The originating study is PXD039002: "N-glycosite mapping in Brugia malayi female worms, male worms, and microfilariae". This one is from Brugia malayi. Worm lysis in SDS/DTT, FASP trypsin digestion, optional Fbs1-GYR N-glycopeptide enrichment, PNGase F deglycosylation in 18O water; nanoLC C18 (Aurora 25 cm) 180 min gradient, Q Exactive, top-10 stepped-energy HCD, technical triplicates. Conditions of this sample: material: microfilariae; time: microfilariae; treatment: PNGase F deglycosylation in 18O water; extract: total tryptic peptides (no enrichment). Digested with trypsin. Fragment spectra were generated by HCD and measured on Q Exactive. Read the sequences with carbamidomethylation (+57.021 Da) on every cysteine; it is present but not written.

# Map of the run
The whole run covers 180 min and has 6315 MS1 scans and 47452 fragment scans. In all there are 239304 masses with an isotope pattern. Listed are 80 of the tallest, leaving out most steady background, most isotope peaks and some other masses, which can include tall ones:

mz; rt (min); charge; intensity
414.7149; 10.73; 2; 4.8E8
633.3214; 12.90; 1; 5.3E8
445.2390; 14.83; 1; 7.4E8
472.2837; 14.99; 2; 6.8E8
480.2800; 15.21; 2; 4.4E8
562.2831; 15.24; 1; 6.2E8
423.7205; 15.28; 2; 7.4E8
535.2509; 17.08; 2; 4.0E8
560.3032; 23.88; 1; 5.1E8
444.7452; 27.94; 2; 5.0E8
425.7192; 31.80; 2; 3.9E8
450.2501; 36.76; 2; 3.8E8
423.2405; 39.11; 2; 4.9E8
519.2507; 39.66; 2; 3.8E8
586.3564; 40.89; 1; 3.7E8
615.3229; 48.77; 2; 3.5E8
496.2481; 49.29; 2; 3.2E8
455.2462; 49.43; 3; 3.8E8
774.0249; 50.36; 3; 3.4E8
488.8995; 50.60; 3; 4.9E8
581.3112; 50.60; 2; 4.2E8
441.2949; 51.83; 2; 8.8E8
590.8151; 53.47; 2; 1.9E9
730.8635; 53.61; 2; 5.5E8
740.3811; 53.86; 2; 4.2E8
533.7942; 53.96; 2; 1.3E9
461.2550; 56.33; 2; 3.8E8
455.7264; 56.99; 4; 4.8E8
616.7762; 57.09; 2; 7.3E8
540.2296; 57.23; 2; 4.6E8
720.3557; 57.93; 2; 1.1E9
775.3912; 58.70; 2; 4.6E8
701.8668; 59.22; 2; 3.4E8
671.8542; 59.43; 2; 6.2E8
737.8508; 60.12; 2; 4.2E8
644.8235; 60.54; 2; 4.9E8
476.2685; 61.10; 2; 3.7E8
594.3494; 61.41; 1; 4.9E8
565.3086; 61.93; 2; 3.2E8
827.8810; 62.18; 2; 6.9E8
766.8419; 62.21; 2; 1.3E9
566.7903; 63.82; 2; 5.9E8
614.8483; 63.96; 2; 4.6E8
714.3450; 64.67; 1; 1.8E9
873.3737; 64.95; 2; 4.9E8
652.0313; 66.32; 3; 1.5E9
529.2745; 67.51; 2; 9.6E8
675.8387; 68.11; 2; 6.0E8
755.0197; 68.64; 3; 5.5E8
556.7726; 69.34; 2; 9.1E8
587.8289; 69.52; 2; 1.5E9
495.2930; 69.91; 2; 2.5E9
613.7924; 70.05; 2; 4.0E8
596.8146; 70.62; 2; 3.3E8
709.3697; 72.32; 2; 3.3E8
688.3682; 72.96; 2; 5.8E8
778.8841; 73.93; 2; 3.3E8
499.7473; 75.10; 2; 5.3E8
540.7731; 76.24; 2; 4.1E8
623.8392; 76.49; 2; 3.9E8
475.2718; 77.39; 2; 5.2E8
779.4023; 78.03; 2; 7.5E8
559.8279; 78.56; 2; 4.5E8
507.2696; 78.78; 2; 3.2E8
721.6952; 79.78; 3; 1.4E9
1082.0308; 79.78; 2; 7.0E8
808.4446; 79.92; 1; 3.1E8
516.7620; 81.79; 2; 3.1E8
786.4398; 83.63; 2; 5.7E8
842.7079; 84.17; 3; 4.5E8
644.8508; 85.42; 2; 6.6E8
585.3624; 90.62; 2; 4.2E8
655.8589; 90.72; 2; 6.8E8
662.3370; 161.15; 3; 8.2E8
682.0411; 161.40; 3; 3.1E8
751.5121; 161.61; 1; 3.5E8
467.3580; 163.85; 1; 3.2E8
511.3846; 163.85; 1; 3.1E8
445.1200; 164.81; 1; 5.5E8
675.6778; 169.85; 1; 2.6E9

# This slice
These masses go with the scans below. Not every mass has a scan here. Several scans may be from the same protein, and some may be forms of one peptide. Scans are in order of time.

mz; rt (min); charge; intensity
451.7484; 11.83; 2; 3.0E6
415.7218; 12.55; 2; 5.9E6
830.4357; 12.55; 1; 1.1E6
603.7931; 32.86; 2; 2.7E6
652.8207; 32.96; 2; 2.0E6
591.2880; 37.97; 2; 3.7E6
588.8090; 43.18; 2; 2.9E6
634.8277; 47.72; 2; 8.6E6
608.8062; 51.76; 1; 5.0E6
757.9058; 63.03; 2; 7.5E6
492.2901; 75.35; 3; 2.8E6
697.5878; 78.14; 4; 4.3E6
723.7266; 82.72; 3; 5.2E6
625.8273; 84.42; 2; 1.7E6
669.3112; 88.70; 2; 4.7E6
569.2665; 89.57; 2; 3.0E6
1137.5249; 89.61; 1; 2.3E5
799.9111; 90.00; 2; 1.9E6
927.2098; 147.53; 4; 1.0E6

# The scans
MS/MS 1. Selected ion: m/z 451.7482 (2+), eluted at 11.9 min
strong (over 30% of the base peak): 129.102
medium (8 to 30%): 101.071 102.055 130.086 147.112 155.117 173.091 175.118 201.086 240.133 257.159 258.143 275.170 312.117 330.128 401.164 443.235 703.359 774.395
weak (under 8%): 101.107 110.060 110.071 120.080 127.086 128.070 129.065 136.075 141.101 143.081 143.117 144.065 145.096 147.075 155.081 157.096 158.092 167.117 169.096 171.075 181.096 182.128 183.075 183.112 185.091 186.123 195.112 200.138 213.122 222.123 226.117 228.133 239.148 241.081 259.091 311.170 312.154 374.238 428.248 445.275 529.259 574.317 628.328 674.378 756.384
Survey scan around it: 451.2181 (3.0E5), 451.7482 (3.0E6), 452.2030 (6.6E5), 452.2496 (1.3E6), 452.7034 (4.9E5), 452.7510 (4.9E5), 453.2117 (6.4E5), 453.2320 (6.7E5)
Best hit: KAEEAVQK [high]
Assignments: Imm-Q 101.071 | a(1) 101.107 | Imm-E 102.055 | y(1)-H2O 129.102 | y(1)-NH3 130.086 | y(1) 147.112 | b(2)-H2O 182.128 | b(2)-NH3 183.112 | b(2) 200.138 | y(2)-H2O 257.159 | y(2)-NH3 258.143 | y(2) 275.170 | b(3)-H2O 311.170 | internal AEE-H2O 312.117 | b(3)-NH3 312.154 | internal AEE 330.128 | y(3) 374.238 | internal AEEA 401.164 | y(4)-NH3 428.248 | precursor-NH3++ 443.235 | y(4) 445.275 | b(5) 529.259 | y(5) 574.317 | b(6) 628.328 | y(6) 703.359 | b(7) 756.384 | y(7) 774.395

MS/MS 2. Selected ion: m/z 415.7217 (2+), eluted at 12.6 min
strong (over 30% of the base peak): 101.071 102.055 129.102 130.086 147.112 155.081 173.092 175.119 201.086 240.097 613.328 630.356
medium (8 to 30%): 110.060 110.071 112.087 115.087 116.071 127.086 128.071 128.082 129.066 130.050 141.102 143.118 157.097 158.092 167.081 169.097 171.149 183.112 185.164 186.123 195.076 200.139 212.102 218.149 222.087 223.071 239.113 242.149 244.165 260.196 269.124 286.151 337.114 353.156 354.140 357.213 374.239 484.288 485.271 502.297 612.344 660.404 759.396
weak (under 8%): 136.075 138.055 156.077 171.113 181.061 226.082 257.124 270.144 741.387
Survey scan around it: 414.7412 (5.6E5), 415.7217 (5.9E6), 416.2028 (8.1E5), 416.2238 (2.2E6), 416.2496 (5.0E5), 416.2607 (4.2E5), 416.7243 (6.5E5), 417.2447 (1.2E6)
Best hit: AEQQNLK [very high]
Assignments: Imm-Q 101.071 | Imm-E 102.055 | y(1)-H2O 129.102 | y(1)-NH3 130.086 | y(1) 147.112 | a(2) 173.092 | b(2) 201.086 | y(2) 260.196 | y(3)-NH3 357.213 | y(3) 374.239 | y(4)-H2O 484.288 | y(4)-NH3 485.271 | y(4) 502.297 | y(5)-NH3 613.328 | y(5) 630.356 | y(6)-H2O 741.387 | y(6) 759.396

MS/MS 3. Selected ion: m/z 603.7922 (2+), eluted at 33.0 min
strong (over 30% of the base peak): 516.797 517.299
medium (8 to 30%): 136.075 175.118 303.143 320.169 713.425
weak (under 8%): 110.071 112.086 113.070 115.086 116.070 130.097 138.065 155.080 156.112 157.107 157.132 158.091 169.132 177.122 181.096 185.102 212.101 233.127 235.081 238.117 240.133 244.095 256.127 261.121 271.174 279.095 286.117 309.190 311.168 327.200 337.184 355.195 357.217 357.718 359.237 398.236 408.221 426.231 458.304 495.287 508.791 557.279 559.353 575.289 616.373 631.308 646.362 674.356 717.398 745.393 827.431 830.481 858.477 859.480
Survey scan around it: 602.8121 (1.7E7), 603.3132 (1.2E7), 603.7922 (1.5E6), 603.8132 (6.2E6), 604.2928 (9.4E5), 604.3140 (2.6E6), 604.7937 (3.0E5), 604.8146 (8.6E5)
Best hit: YDTPVNASPSR [very low]
Assignments: Imm-R-NH3 112.086 | Imm-Y 136.075 | y(1)-H2O 157.107 | y(1)-NH3 158.091 | y(1) 175.118 | b(2) 279.095 | y(6) 631.308 | y(8) 827.431

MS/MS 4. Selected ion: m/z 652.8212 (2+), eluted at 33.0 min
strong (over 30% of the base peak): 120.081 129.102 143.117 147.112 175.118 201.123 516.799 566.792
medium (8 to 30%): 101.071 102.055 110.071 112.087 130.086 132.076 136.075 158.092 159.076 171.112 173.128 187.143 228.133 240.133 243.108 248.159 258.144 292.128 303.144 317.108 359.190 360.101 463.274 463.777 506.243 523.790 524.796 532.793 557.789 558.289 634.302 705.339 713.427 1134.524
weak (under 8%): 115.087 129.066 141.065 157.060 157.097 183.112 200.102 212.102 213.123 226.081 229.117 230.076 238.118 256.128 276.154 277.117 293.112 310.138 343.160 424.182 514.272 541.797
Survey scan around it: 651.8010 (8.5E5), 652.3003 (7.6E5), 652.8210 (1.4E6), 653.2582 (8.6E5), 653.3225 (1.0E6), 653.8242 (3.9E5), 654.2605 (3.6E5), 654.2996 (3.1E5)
Best hit: AVSDNLAQEETK [very high]
Assignments: Imm-Q 101.071 | Imm-E 102.055 | y(1)-H2O 129.102 | y(1)-NH3 130.086 | a(2) 143.117 | y(1) 147.112 | b(2) 171.112 | b(3)-H2O 240.133 | y(2) 248.159 | b(3) 258.144 | internal SDN 317.108 | internal DNL 343.160 | y(3)-H2O 359.190 | y(4) 506.243 | y(5) 634.302 | y(6) 705.339 | y(10) 1134.524

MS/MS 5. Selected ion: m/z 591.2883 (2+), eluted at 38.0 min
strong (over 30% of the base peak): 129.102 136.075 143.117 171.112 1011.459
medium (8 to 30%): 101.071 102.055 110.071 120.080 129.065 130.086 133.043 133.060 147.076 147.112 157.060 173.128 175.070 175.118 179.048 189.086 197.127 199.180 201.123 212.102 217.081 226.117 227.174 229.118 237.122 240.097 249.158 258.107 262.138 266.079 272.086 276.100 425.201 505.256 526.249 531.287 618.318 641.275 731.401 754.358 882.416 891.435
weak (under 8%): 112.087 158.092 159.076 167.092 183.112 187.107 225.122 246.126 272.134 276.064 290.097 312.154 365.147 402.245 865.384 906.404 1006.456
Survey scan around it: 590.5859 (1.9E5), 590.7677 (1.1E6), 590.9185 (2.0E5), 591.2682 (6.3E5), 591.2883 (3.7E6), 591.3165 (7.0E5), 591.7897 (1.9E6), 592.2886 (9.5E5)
Best hit: AVEQLDTYDK [very high]
Assignments: Imm-Q 101.071 | Imm-E 102.055 | y(1)-H2O 129.102 | y(1)-NH3 130.086 | Imm-Y 136.075 | a(2) 143.117 | y(1) 147.112 | b(2) 171.112 | y(2) 262.138 | y(3) 425.201 | y(4) 526.249 | y(5) 641.275 | y(6) 754.358 | y(7)-NH3 865.384 | y(7) 882.416 | y(8) 1011.459

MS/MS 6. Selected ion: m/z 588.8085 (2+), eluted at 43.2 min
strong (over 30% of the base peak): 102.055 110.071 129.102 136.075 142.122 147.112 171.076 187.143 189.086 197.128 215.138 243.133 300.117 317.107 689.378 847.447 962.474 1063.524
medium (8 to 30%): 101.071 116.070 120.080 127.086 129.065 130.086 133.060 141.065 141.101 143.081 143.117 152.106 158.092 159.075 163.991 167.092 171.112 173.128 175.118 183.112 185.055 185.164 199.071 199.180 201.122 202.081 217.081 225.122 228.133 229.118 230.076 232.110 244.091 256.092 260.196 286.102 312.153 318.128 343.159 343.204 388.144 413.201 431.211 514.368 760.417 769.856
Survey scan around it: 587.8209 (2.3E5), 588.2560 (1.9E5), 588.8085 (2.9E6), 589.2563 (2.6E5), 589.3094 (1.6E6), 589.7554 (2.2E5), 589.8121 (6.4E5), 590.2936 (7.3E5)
Best hit: ITDSASNDLLK [very high]
Assignments: y(1)-H2O 129.102 | y(1)-NH3 130.086 | y(1) 147.112 | a(2) 187.143 | b(2)-H2O 197.128 | b(2) 215.138 | y(2) 260.196 | b(3)-H2O 312.153 | internal SND 317.107 | internal NDL 343.159 | internal ASND 388.144 | y(6) 689.378 | y(7) 760.417 | y(8) 847.447 | y(9) 962.474 | y(10) 1063.524

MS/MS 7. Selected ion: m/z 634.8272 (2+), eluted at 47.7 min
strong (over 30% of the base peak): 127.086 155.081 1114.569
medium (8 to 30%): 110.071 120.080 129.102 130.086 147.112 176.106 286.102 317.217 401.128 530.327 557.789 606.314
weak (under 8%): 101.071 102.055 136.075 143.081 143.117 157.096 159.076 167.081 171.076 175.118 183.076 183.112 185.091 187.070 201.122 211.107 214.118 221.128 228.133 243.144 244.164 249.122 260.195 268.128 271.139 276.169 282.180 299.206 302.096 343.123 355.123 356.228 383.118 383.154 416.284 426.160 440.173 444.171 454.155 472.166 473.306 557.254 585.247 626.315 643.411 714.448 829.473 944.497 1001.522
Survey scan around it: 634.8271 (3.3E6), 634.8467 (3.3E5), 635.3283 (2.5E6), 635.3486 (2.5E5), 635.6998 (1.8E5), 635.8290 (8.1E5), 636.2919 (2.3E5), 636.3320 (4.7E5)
Best hit: GPP(ox)GDDAIGGVGIK [high]
Assignments: a(2) 127.086 | y(1)-H2O 129.102 | y(1)-NH3 130.086 | internal P(ox)G-CO 143.081 | y(1) 147.112 | b(2) 155.081 | internal GV 157.096 | internal DA-CO 159.076 | internal P(ox)G 171.076 | internal PP(ox)-CO 183.112 | internal DA 187.070 | internal PP(ox) 211.107 | internal GGV 214.118 | internal IGG 228.133 | y(2) 260.195 | b(3) 268.128 | internal GGVG 271.139 | internal P(ox)GD 286.102 | y(3)-H2O 299.206 | internal DDA 302.096 | y(3) 317.217 | internal PP(ox)GD 383.154 | internal P(ox)GDD 401.128 | y(4) 416.284 | b(5) 440.173 | internal P(ox)GDDA 472.166 | y(5) 473.306 | y(6) 530.327 | y(12)++ 557.789 | internal P(ox)GDDAI 585.247 | y(13)++ 606.314 | precursor-NH3++ 626.315 | y(7) 643.411 | y(8) 714.448 | y(9) 829.473 | y(10) 944.497 | y(11) 1001.522 | y(12) 1114.569

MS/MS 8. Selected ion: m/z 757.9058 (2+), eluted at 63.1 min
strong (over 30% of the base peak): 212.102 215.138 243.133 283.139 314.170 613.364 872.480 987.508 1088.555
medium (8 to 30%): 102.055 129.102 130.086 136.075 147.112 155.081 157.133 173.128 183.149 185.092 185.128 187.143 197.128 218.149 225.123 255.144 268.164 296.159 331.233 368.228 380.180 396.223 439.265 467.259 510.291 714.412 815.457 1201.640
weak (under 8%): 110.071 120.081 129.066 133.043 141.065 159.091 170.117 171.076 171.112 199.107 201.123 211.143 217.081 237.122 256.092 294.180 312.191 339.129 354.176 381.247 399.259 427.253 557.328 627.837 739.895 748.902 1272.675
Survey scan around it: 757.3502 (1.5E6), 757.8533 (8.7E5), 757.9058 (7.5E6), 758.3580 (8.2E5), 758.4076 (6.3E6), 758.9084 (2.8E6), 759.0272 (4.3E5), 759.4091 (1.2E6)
Best hit: ELALTDGTTPGGALAK [very high]
Assignments: a(1) 102.055 | internal GA 129.066 | y(1)-H2O 129.102 | y(1)-NH3 130.086 | y(1) 147.112 | internal PG 155.081 | internal LA-CO 157.133 | internal TP-CO 171.112 | internal LA 185.128 | internal TP 199.107 | y(2)-NH3 201.123 | internal PGG 212.102 | a(2) 215.138 | internal TD 217.081 | y(2) 218.149 | b(2)-H2O 225.123 | b(2) 243.133 | internal PGGA 283.139 | b(3)-H2O 296.159 | b(3) 314.170 | y(3) 331.233 | internal PGGAL 396.223 | a(4) 399.259 | b(4) 427.253 | internal PGGALA 467.259 | b(5)-H2O 510.291 | y(7) 613.364 | y(14)-H2O++ 627.837 | y(8) 714.412 | precursor-H2O++ 748.902 | y(9) 815.457 | y(10) 872.480 | y(11) 987.508 | y(12) 1088.555 | y(13) 1201.640 | y(14) 1272.675

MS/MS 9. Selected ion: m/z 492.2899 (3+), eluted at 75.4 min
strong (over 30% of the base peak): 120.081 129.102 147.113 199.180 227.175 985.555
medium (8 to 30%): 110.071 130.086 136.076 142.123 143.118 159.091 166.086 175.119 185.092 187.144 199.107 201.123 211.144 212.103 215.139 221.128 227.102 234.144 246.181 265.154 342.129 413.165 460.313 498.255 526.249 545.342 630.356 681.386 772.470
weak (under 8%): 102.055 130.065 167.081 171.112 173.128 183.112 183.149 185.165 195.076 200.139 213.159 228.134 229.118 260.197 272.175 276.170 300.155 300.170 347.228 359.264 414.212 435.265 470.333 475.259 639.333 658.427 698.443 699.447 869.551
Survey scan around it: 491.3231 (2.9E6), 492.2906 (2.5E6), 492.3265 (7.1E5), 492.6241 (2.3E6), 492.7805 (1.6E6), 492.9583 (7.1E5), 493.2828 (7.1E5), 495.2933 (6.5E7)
Best hit: ITFKPEDALIISK [very high]
Assignments: Imm-E 102.055 | Imm-F 120.081 | y(1)-H2O 129.102 | y(1)-NH3 130.086 | y(1) 147.113 | a(2) 187.144 | b(2) 215.139 | y(2) 234.144 | internal DAL 300.155 | internal PED 342.129 | y(3) 347.228 | internal PEDA 413.165 | y(4) 460.313 | internal PEDAL 526.249 | internal PEDALI 639.333 | y(12)++ 681.386 | y(9) 985.555

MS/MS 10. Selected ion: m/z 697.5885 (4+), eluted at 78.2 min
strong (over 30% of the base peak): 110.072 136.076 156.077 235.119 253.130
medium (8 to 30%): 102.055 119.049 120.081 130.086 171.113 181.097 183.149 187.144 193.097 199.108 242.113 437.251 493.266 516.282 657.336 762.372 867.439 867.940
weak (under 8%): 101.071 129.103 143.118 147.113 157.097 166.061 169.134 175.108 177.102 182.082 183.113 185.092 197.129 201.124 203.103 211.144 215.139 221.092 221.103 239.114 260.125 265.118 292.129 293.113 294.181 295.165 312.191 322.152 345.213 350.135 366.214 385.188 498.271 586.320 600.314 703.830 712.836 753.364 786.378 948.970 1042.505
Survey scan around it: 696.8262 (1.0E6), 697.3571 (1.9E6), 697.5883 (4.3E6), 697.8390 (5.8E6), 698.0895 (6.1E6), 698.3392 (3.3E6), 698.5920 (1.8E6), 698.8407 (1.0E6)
Best hit: unknown

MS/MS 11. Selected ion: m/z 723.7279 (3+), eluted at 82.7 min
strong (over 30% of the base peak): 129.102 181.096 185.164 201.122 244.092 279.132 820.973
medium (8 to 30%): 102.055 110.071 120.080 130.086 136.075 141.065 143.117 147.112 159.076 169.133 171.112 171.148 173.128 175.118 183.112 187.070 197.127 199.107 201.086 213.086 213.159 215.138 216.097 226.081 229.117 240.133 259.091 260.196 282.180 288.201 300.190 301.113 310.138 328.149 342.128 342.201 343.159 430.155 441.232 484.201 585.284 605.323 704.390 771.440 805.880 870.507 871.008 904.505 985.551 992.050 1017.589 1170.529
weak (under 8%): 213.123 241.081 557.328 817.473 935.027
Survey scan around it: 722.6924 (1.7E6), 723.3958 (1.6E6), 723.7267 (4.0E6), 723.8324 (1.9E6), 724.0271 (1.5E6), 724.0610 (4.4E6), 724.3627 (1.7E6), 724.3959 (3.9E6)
Best hit: GENEVVTVVEKPDESALLLK [high]
Assignments: Imm-E 102.055 | y(1)-H2O 129.102 | y(1)-NH3 130.086 | y(1) 147.112 | a(2) 159.076 | b(2) 187.070 | y(2) 260.196 | b(3) 301.113 | b(4) 430.155 | y(10)++ 557.328 | y(14)++ 771.440 | y(15)++ 820.973 | y(16)++ 870.507 | y(16)++ iso1 871.008 | y(17)++ 935.027 | y(9) 985.551 | y(18)++ 992.050

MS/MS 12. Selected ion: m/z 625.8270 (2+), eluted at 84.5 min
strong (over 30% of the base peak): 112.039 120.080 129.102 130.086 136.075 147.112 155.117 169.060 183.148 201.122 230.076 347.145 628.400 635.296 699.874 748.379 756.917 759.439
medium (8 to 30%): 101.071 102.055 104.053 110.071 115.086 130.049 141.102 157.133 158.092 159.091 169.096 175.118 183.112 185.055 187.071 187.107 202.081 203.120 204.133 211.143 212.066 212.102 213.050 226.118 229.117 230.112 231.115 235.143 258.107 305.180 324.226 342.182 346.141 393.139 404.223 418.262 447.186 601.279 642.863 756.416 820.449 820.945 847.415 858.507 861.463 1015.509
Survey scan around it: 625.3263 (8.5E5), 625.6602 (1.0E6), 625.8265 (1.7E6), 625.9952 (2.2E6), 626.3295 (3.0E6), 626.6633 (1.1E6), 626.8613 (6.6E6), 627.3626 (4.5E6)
Best hit: DNYVMPLLTGK [very high]
Assignments: Imm-M 104.053 | y(1)-H2O 129.102 | y(1)-NH3 130.086 | Imm-Y 136.075 | y(1) 147.112 | y(2)-NH3 187.107 | a(2) 202.081 | y(2) 204.133 | b(2)-H2O 212.066 | b(2)-NH3 213.050 | b(2) 230.076 | y(3) 305.180 | internal PLL 324.226 | internal MPL 342.182 | b(3) 393.139 | y(4) 418.262 | y(6) 628.400 | y(7) 759.439 | y(8) 858.507

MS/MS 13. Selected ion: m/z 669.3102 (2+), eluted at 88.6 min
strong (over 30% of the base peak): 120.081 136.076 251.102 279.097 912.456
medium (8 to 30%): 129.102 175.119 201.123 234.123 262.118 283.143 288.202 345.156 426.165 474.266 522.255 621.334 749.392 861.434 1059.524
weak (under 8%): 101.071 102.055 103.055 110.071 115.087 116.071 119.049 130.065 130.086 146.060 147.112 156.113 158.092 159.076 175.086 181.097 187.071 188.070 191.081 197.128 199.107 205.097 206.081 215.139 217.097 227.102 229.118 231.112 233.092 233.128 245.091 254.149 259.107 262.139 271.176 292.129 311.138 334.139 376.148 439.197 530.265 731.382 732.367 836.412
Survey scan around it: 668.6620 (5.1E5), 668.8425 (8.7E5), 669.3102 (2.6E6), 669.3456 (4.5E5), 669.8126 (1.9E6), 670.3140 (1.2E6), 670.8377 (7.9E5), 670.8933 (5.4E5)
Best hit: DYFYQFGEIR [very high]
Assignments: Imm-Q 101.071 | Imm-E 102.055 | Imm-F 120.081 | Imm-Y 136.076 | y(1)-NH3 158.092 | internal GE-CO 159.076 | y(1) 175.119 | internal GE 187.071 | internal FG 205.097 | a(2) 251.102 | y(2)-NH3 271.176 | b(2) 279.097 | internal YF-CO 283.143 | y(2) 288.202 | internal YQ 292.129 | internal YF 311.138 | internal FGE 334.139 | b(3) 426.165 | internal FYQ 439.197 | y(4) 474.266 | y(8)++ 530.265 | y(5) 621.334 | y(6)-H2O 731.382 | y(6)-NH3 732.367 | y(6) 749.392 | y(7) 912.456 | y(8) 1059.524

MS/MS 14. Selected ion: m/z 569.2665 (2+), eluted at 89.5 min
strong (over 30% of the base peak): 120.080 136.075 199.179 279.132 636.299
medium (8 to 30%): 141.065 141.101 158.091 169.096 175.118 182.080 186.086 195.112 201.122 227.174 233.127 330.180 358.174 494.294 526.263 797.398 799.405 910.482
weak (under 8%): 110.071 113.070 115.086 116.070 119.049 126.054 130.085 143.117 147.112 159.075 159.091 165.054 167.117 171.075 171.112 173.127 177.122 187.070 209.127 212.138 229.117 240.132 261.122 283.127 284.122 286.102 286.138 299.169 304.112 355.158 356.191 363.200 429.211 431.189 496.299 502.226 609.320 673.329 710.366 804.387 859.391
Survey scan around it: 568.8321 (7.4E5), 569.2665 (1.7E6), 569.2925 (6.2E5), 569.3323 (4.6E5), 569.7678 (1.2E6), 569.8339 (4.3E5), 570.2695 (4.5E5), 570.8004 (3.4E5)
Best hit: ADFPAPPYPY [very high]
Assignments: Imm-F 120.080 | Imm-Y 136.075 | internal PA-CO 141.101 | a(2) 159.075 | internal PP-CO 167.117 | internal PA 169.096 | y(1) 182.080 | b(2) 187.070 | internal PP 195.112 | y(2)-H2O 261.122 | y(2) 279.132 | internal PPY 358.174 | internal PAPP 363.200 | internal APPY 429.211 | b(4) 431.189 | b(5) 502.226 | internal PAPPY 526.263 | y(5) 636.299 | y(7) 804.387 | b(8) 859.391

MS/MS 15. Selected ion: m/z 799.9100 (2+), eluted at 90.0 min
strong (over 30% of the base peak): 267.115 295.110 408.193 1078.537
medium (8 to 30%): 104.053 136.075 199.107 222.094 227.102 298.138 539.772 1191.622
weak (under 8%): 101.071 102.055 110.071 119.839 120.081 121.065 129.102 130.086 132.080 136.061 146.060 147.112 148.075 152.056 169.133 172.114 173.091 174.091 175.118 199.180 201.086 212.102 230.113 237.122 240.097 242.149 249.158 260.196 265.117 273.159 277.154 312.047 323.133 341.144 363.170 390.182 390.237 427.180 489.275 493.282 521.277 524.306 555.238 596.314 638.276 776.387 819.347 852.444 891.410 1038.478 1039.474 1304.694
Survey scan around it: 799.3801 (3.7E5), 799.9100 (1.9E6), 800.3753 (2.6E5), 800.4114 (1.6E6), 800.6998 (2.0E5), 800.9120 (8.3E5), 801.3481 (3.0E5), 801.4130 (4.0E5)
Best hit: MYLLPEAEQTYLK [very high]
Assignments: Imm-Q 101.071 | Imm-E 102.055 | Imm-M 104.053 | y(1)-H2O 129.102 | y(1)-NH3 130.086 | Imm-Y 136.075 | y(1) 147.112 | internal EA-CO 173.091 | internal PE-CO 199.107 | internal EA 201.086 | internal QT-H2O 212.102 | internal PE 227.102 | internal QT 230.113 | internal TY-CO 237.122 | internal YL-CO 249.158 | y(2) 260.196 | internal TY 265.117 | a(2) 267.115 | internal YL 277.154 | b(2) 295.110 | internal PEA 298.138 | b(3)-H2O 390.182 | internal YLL 390.237 | b(3) 408.193 | internal PEAE 427.180 | a(4) 493.282 | b(4) 521.277 | y(4) 524.306 | y(9)++ 539.772 | internal PEAEQ 555.238 | y(10)++ 596.314 | y(7) 852.444 | y(9) 1078.537 | y(10) 1191.622 | y(11) 1304.694

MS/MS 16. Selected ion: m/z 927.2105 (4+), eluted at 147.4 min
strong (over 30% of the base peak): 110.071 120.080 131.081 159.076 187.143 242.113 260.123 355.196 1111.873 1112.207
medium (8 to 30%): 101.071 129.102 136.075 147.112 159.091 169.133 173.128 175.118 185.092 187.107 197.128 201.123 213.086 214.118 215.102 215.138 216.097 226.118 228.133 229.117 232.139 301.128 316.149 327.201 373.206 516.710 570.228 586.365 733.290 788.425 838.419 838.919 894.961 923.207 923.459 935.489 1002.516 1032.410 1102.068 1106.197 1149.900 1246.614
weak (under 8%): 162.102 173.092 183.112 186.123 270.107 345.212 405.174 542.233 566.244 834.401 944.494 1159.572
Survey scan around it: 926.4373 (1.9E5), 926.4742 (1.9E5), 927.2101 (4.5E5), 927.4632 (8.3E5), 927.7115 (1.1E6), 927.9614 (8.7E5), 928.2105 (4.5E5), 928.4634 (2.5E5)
Best hit: SATLPDGYHYGQNVSLDVLNTTISSHFSDQLLGR [high]
Assignments: Imm-Q 101.071 | Imm-H 110.071 | Imm-F 120.080 | a(2) 131.081 | Imm-Y 136.075 | b(2) 159.076 | internal AT 173.092 | internal SL-CO 173.128 | y(1) 175.118 | internal SL-H2O 183.112 | internal PD-CO 185.092 | internal NV-CO 186.123 | internal VS 187.107 | internal TL-CO 187.143 | internal TL-H2O 197.128 | internal SL 201.123 | internal PD 213.086 | internal NV 214.118 | internal DV 215.102 | internal TL 215.138 | internal NT 216.097 | internal LN 228.133 | internal LD 229.117 | y(2) 232.139 | b(3)-H2O 242.113 | b(3) 260.123 | internal PDG 270.107 | internal YH 301.128 | internal SLD 316.149 | internal VLN 327.201 | a(4) 345.212 | b(4)-H2O 355.196 | b(4) 373.206 | internal PDGYH 570.228 | y(5) 586.365 | internal PDGYHY 733.290 | y(7) 788.425 | y(15)++ 838.419 | y(15)++ iso1 838.919 | y(16)++ 894.961 | y(8) 935.489 | y(17)++ 944.494 | y(20)++ 1102.068 | y(30)+++ 1111.873 | y(30)+++ iso1 1112.207 | y(10) 1159.572 | y(11) 1246.614

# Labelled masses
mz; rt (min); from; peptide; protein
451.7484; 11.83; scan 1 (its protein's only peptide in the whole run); KAEEAVQK; Bm6880, isoform a (A0A0H5SQX3) (rests on one peptide)
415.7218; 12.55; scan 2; AEQQNLK; Bma-unc-115
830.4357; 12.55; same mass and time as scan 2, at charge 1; AEQQNLK; Bma-unc-115
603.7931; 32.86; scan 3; YDTPVNASPSR (only a guess); Bma-unc-115, if the peptide is right
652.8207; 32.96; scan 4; AVSDNLAQEETK; DZF family protein (A0A4E9FG77)
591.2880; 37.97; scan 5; AVEQLDTYDK; Bma-unc-115
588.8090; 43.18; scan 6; ITDSASNDLLK; Bma-rbm-22
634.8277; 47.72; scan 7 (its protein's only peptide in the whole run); GPP(ox)GDDAIGGVGIK; bma-dpy-7.1 (rests on one peptide)
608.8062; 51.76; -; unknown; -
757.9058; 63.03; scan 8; ELALTDGTTPGGALAK; Bma-rbm-22
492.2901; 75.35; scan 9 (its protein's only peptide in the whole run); ITFKPEDALIISK; bma-cup-5 (rests on one peptide)
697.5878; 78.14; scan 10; unknown; -
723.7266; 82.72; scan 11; GENEVVTVVEKPDESALLLK; DZF family protein (A0A4E9FG77)
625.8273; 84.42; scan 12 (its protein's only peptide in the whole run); DNYVMPLLTGK; Bm9924 (A0A0J9XUI9) (rests on one peptide)
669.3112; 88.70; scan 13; DYFYQFGEIR; Bma-rbm-22
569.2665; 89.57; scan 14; ADFPAPPYPY; Bma-unc-115
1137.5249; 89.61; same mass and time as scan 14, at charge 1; ADFPAPPYPY; Bma-unc-115
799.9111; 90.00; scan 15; MYLLPEAEQTYLK; Bma-unc-115
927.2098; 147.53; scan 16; SATLPDGYHYGQNVSLDVLNTTISSHFSDQLLGR; Bma-unc-115

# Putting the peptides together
- Scans 2, 5, 14, 15 and 16: 5 peptides of BMA-UNC-115, isoform b (Bma-unc-115, A0A0J9XTQ3). These scans cover residues 105-111, 293-305, 386-395, 434-443 and 538-571 of its 669 residues. Scan 3 may belong here too.
- Scans 4 and 11: 2 peptides of DZF family protein (Bm7203, A0A4E9FG77). These scans cover residues 643-654 and 732-751 of its 994 residues.
- Scans 6, 8 and 13: 3 peptides of Pre-mRNA-splicing factor RBM22 (Bma-rbm-22, A0A4E9ET39). These scans cover residues 124-150 and 254-263 of its 407 residues.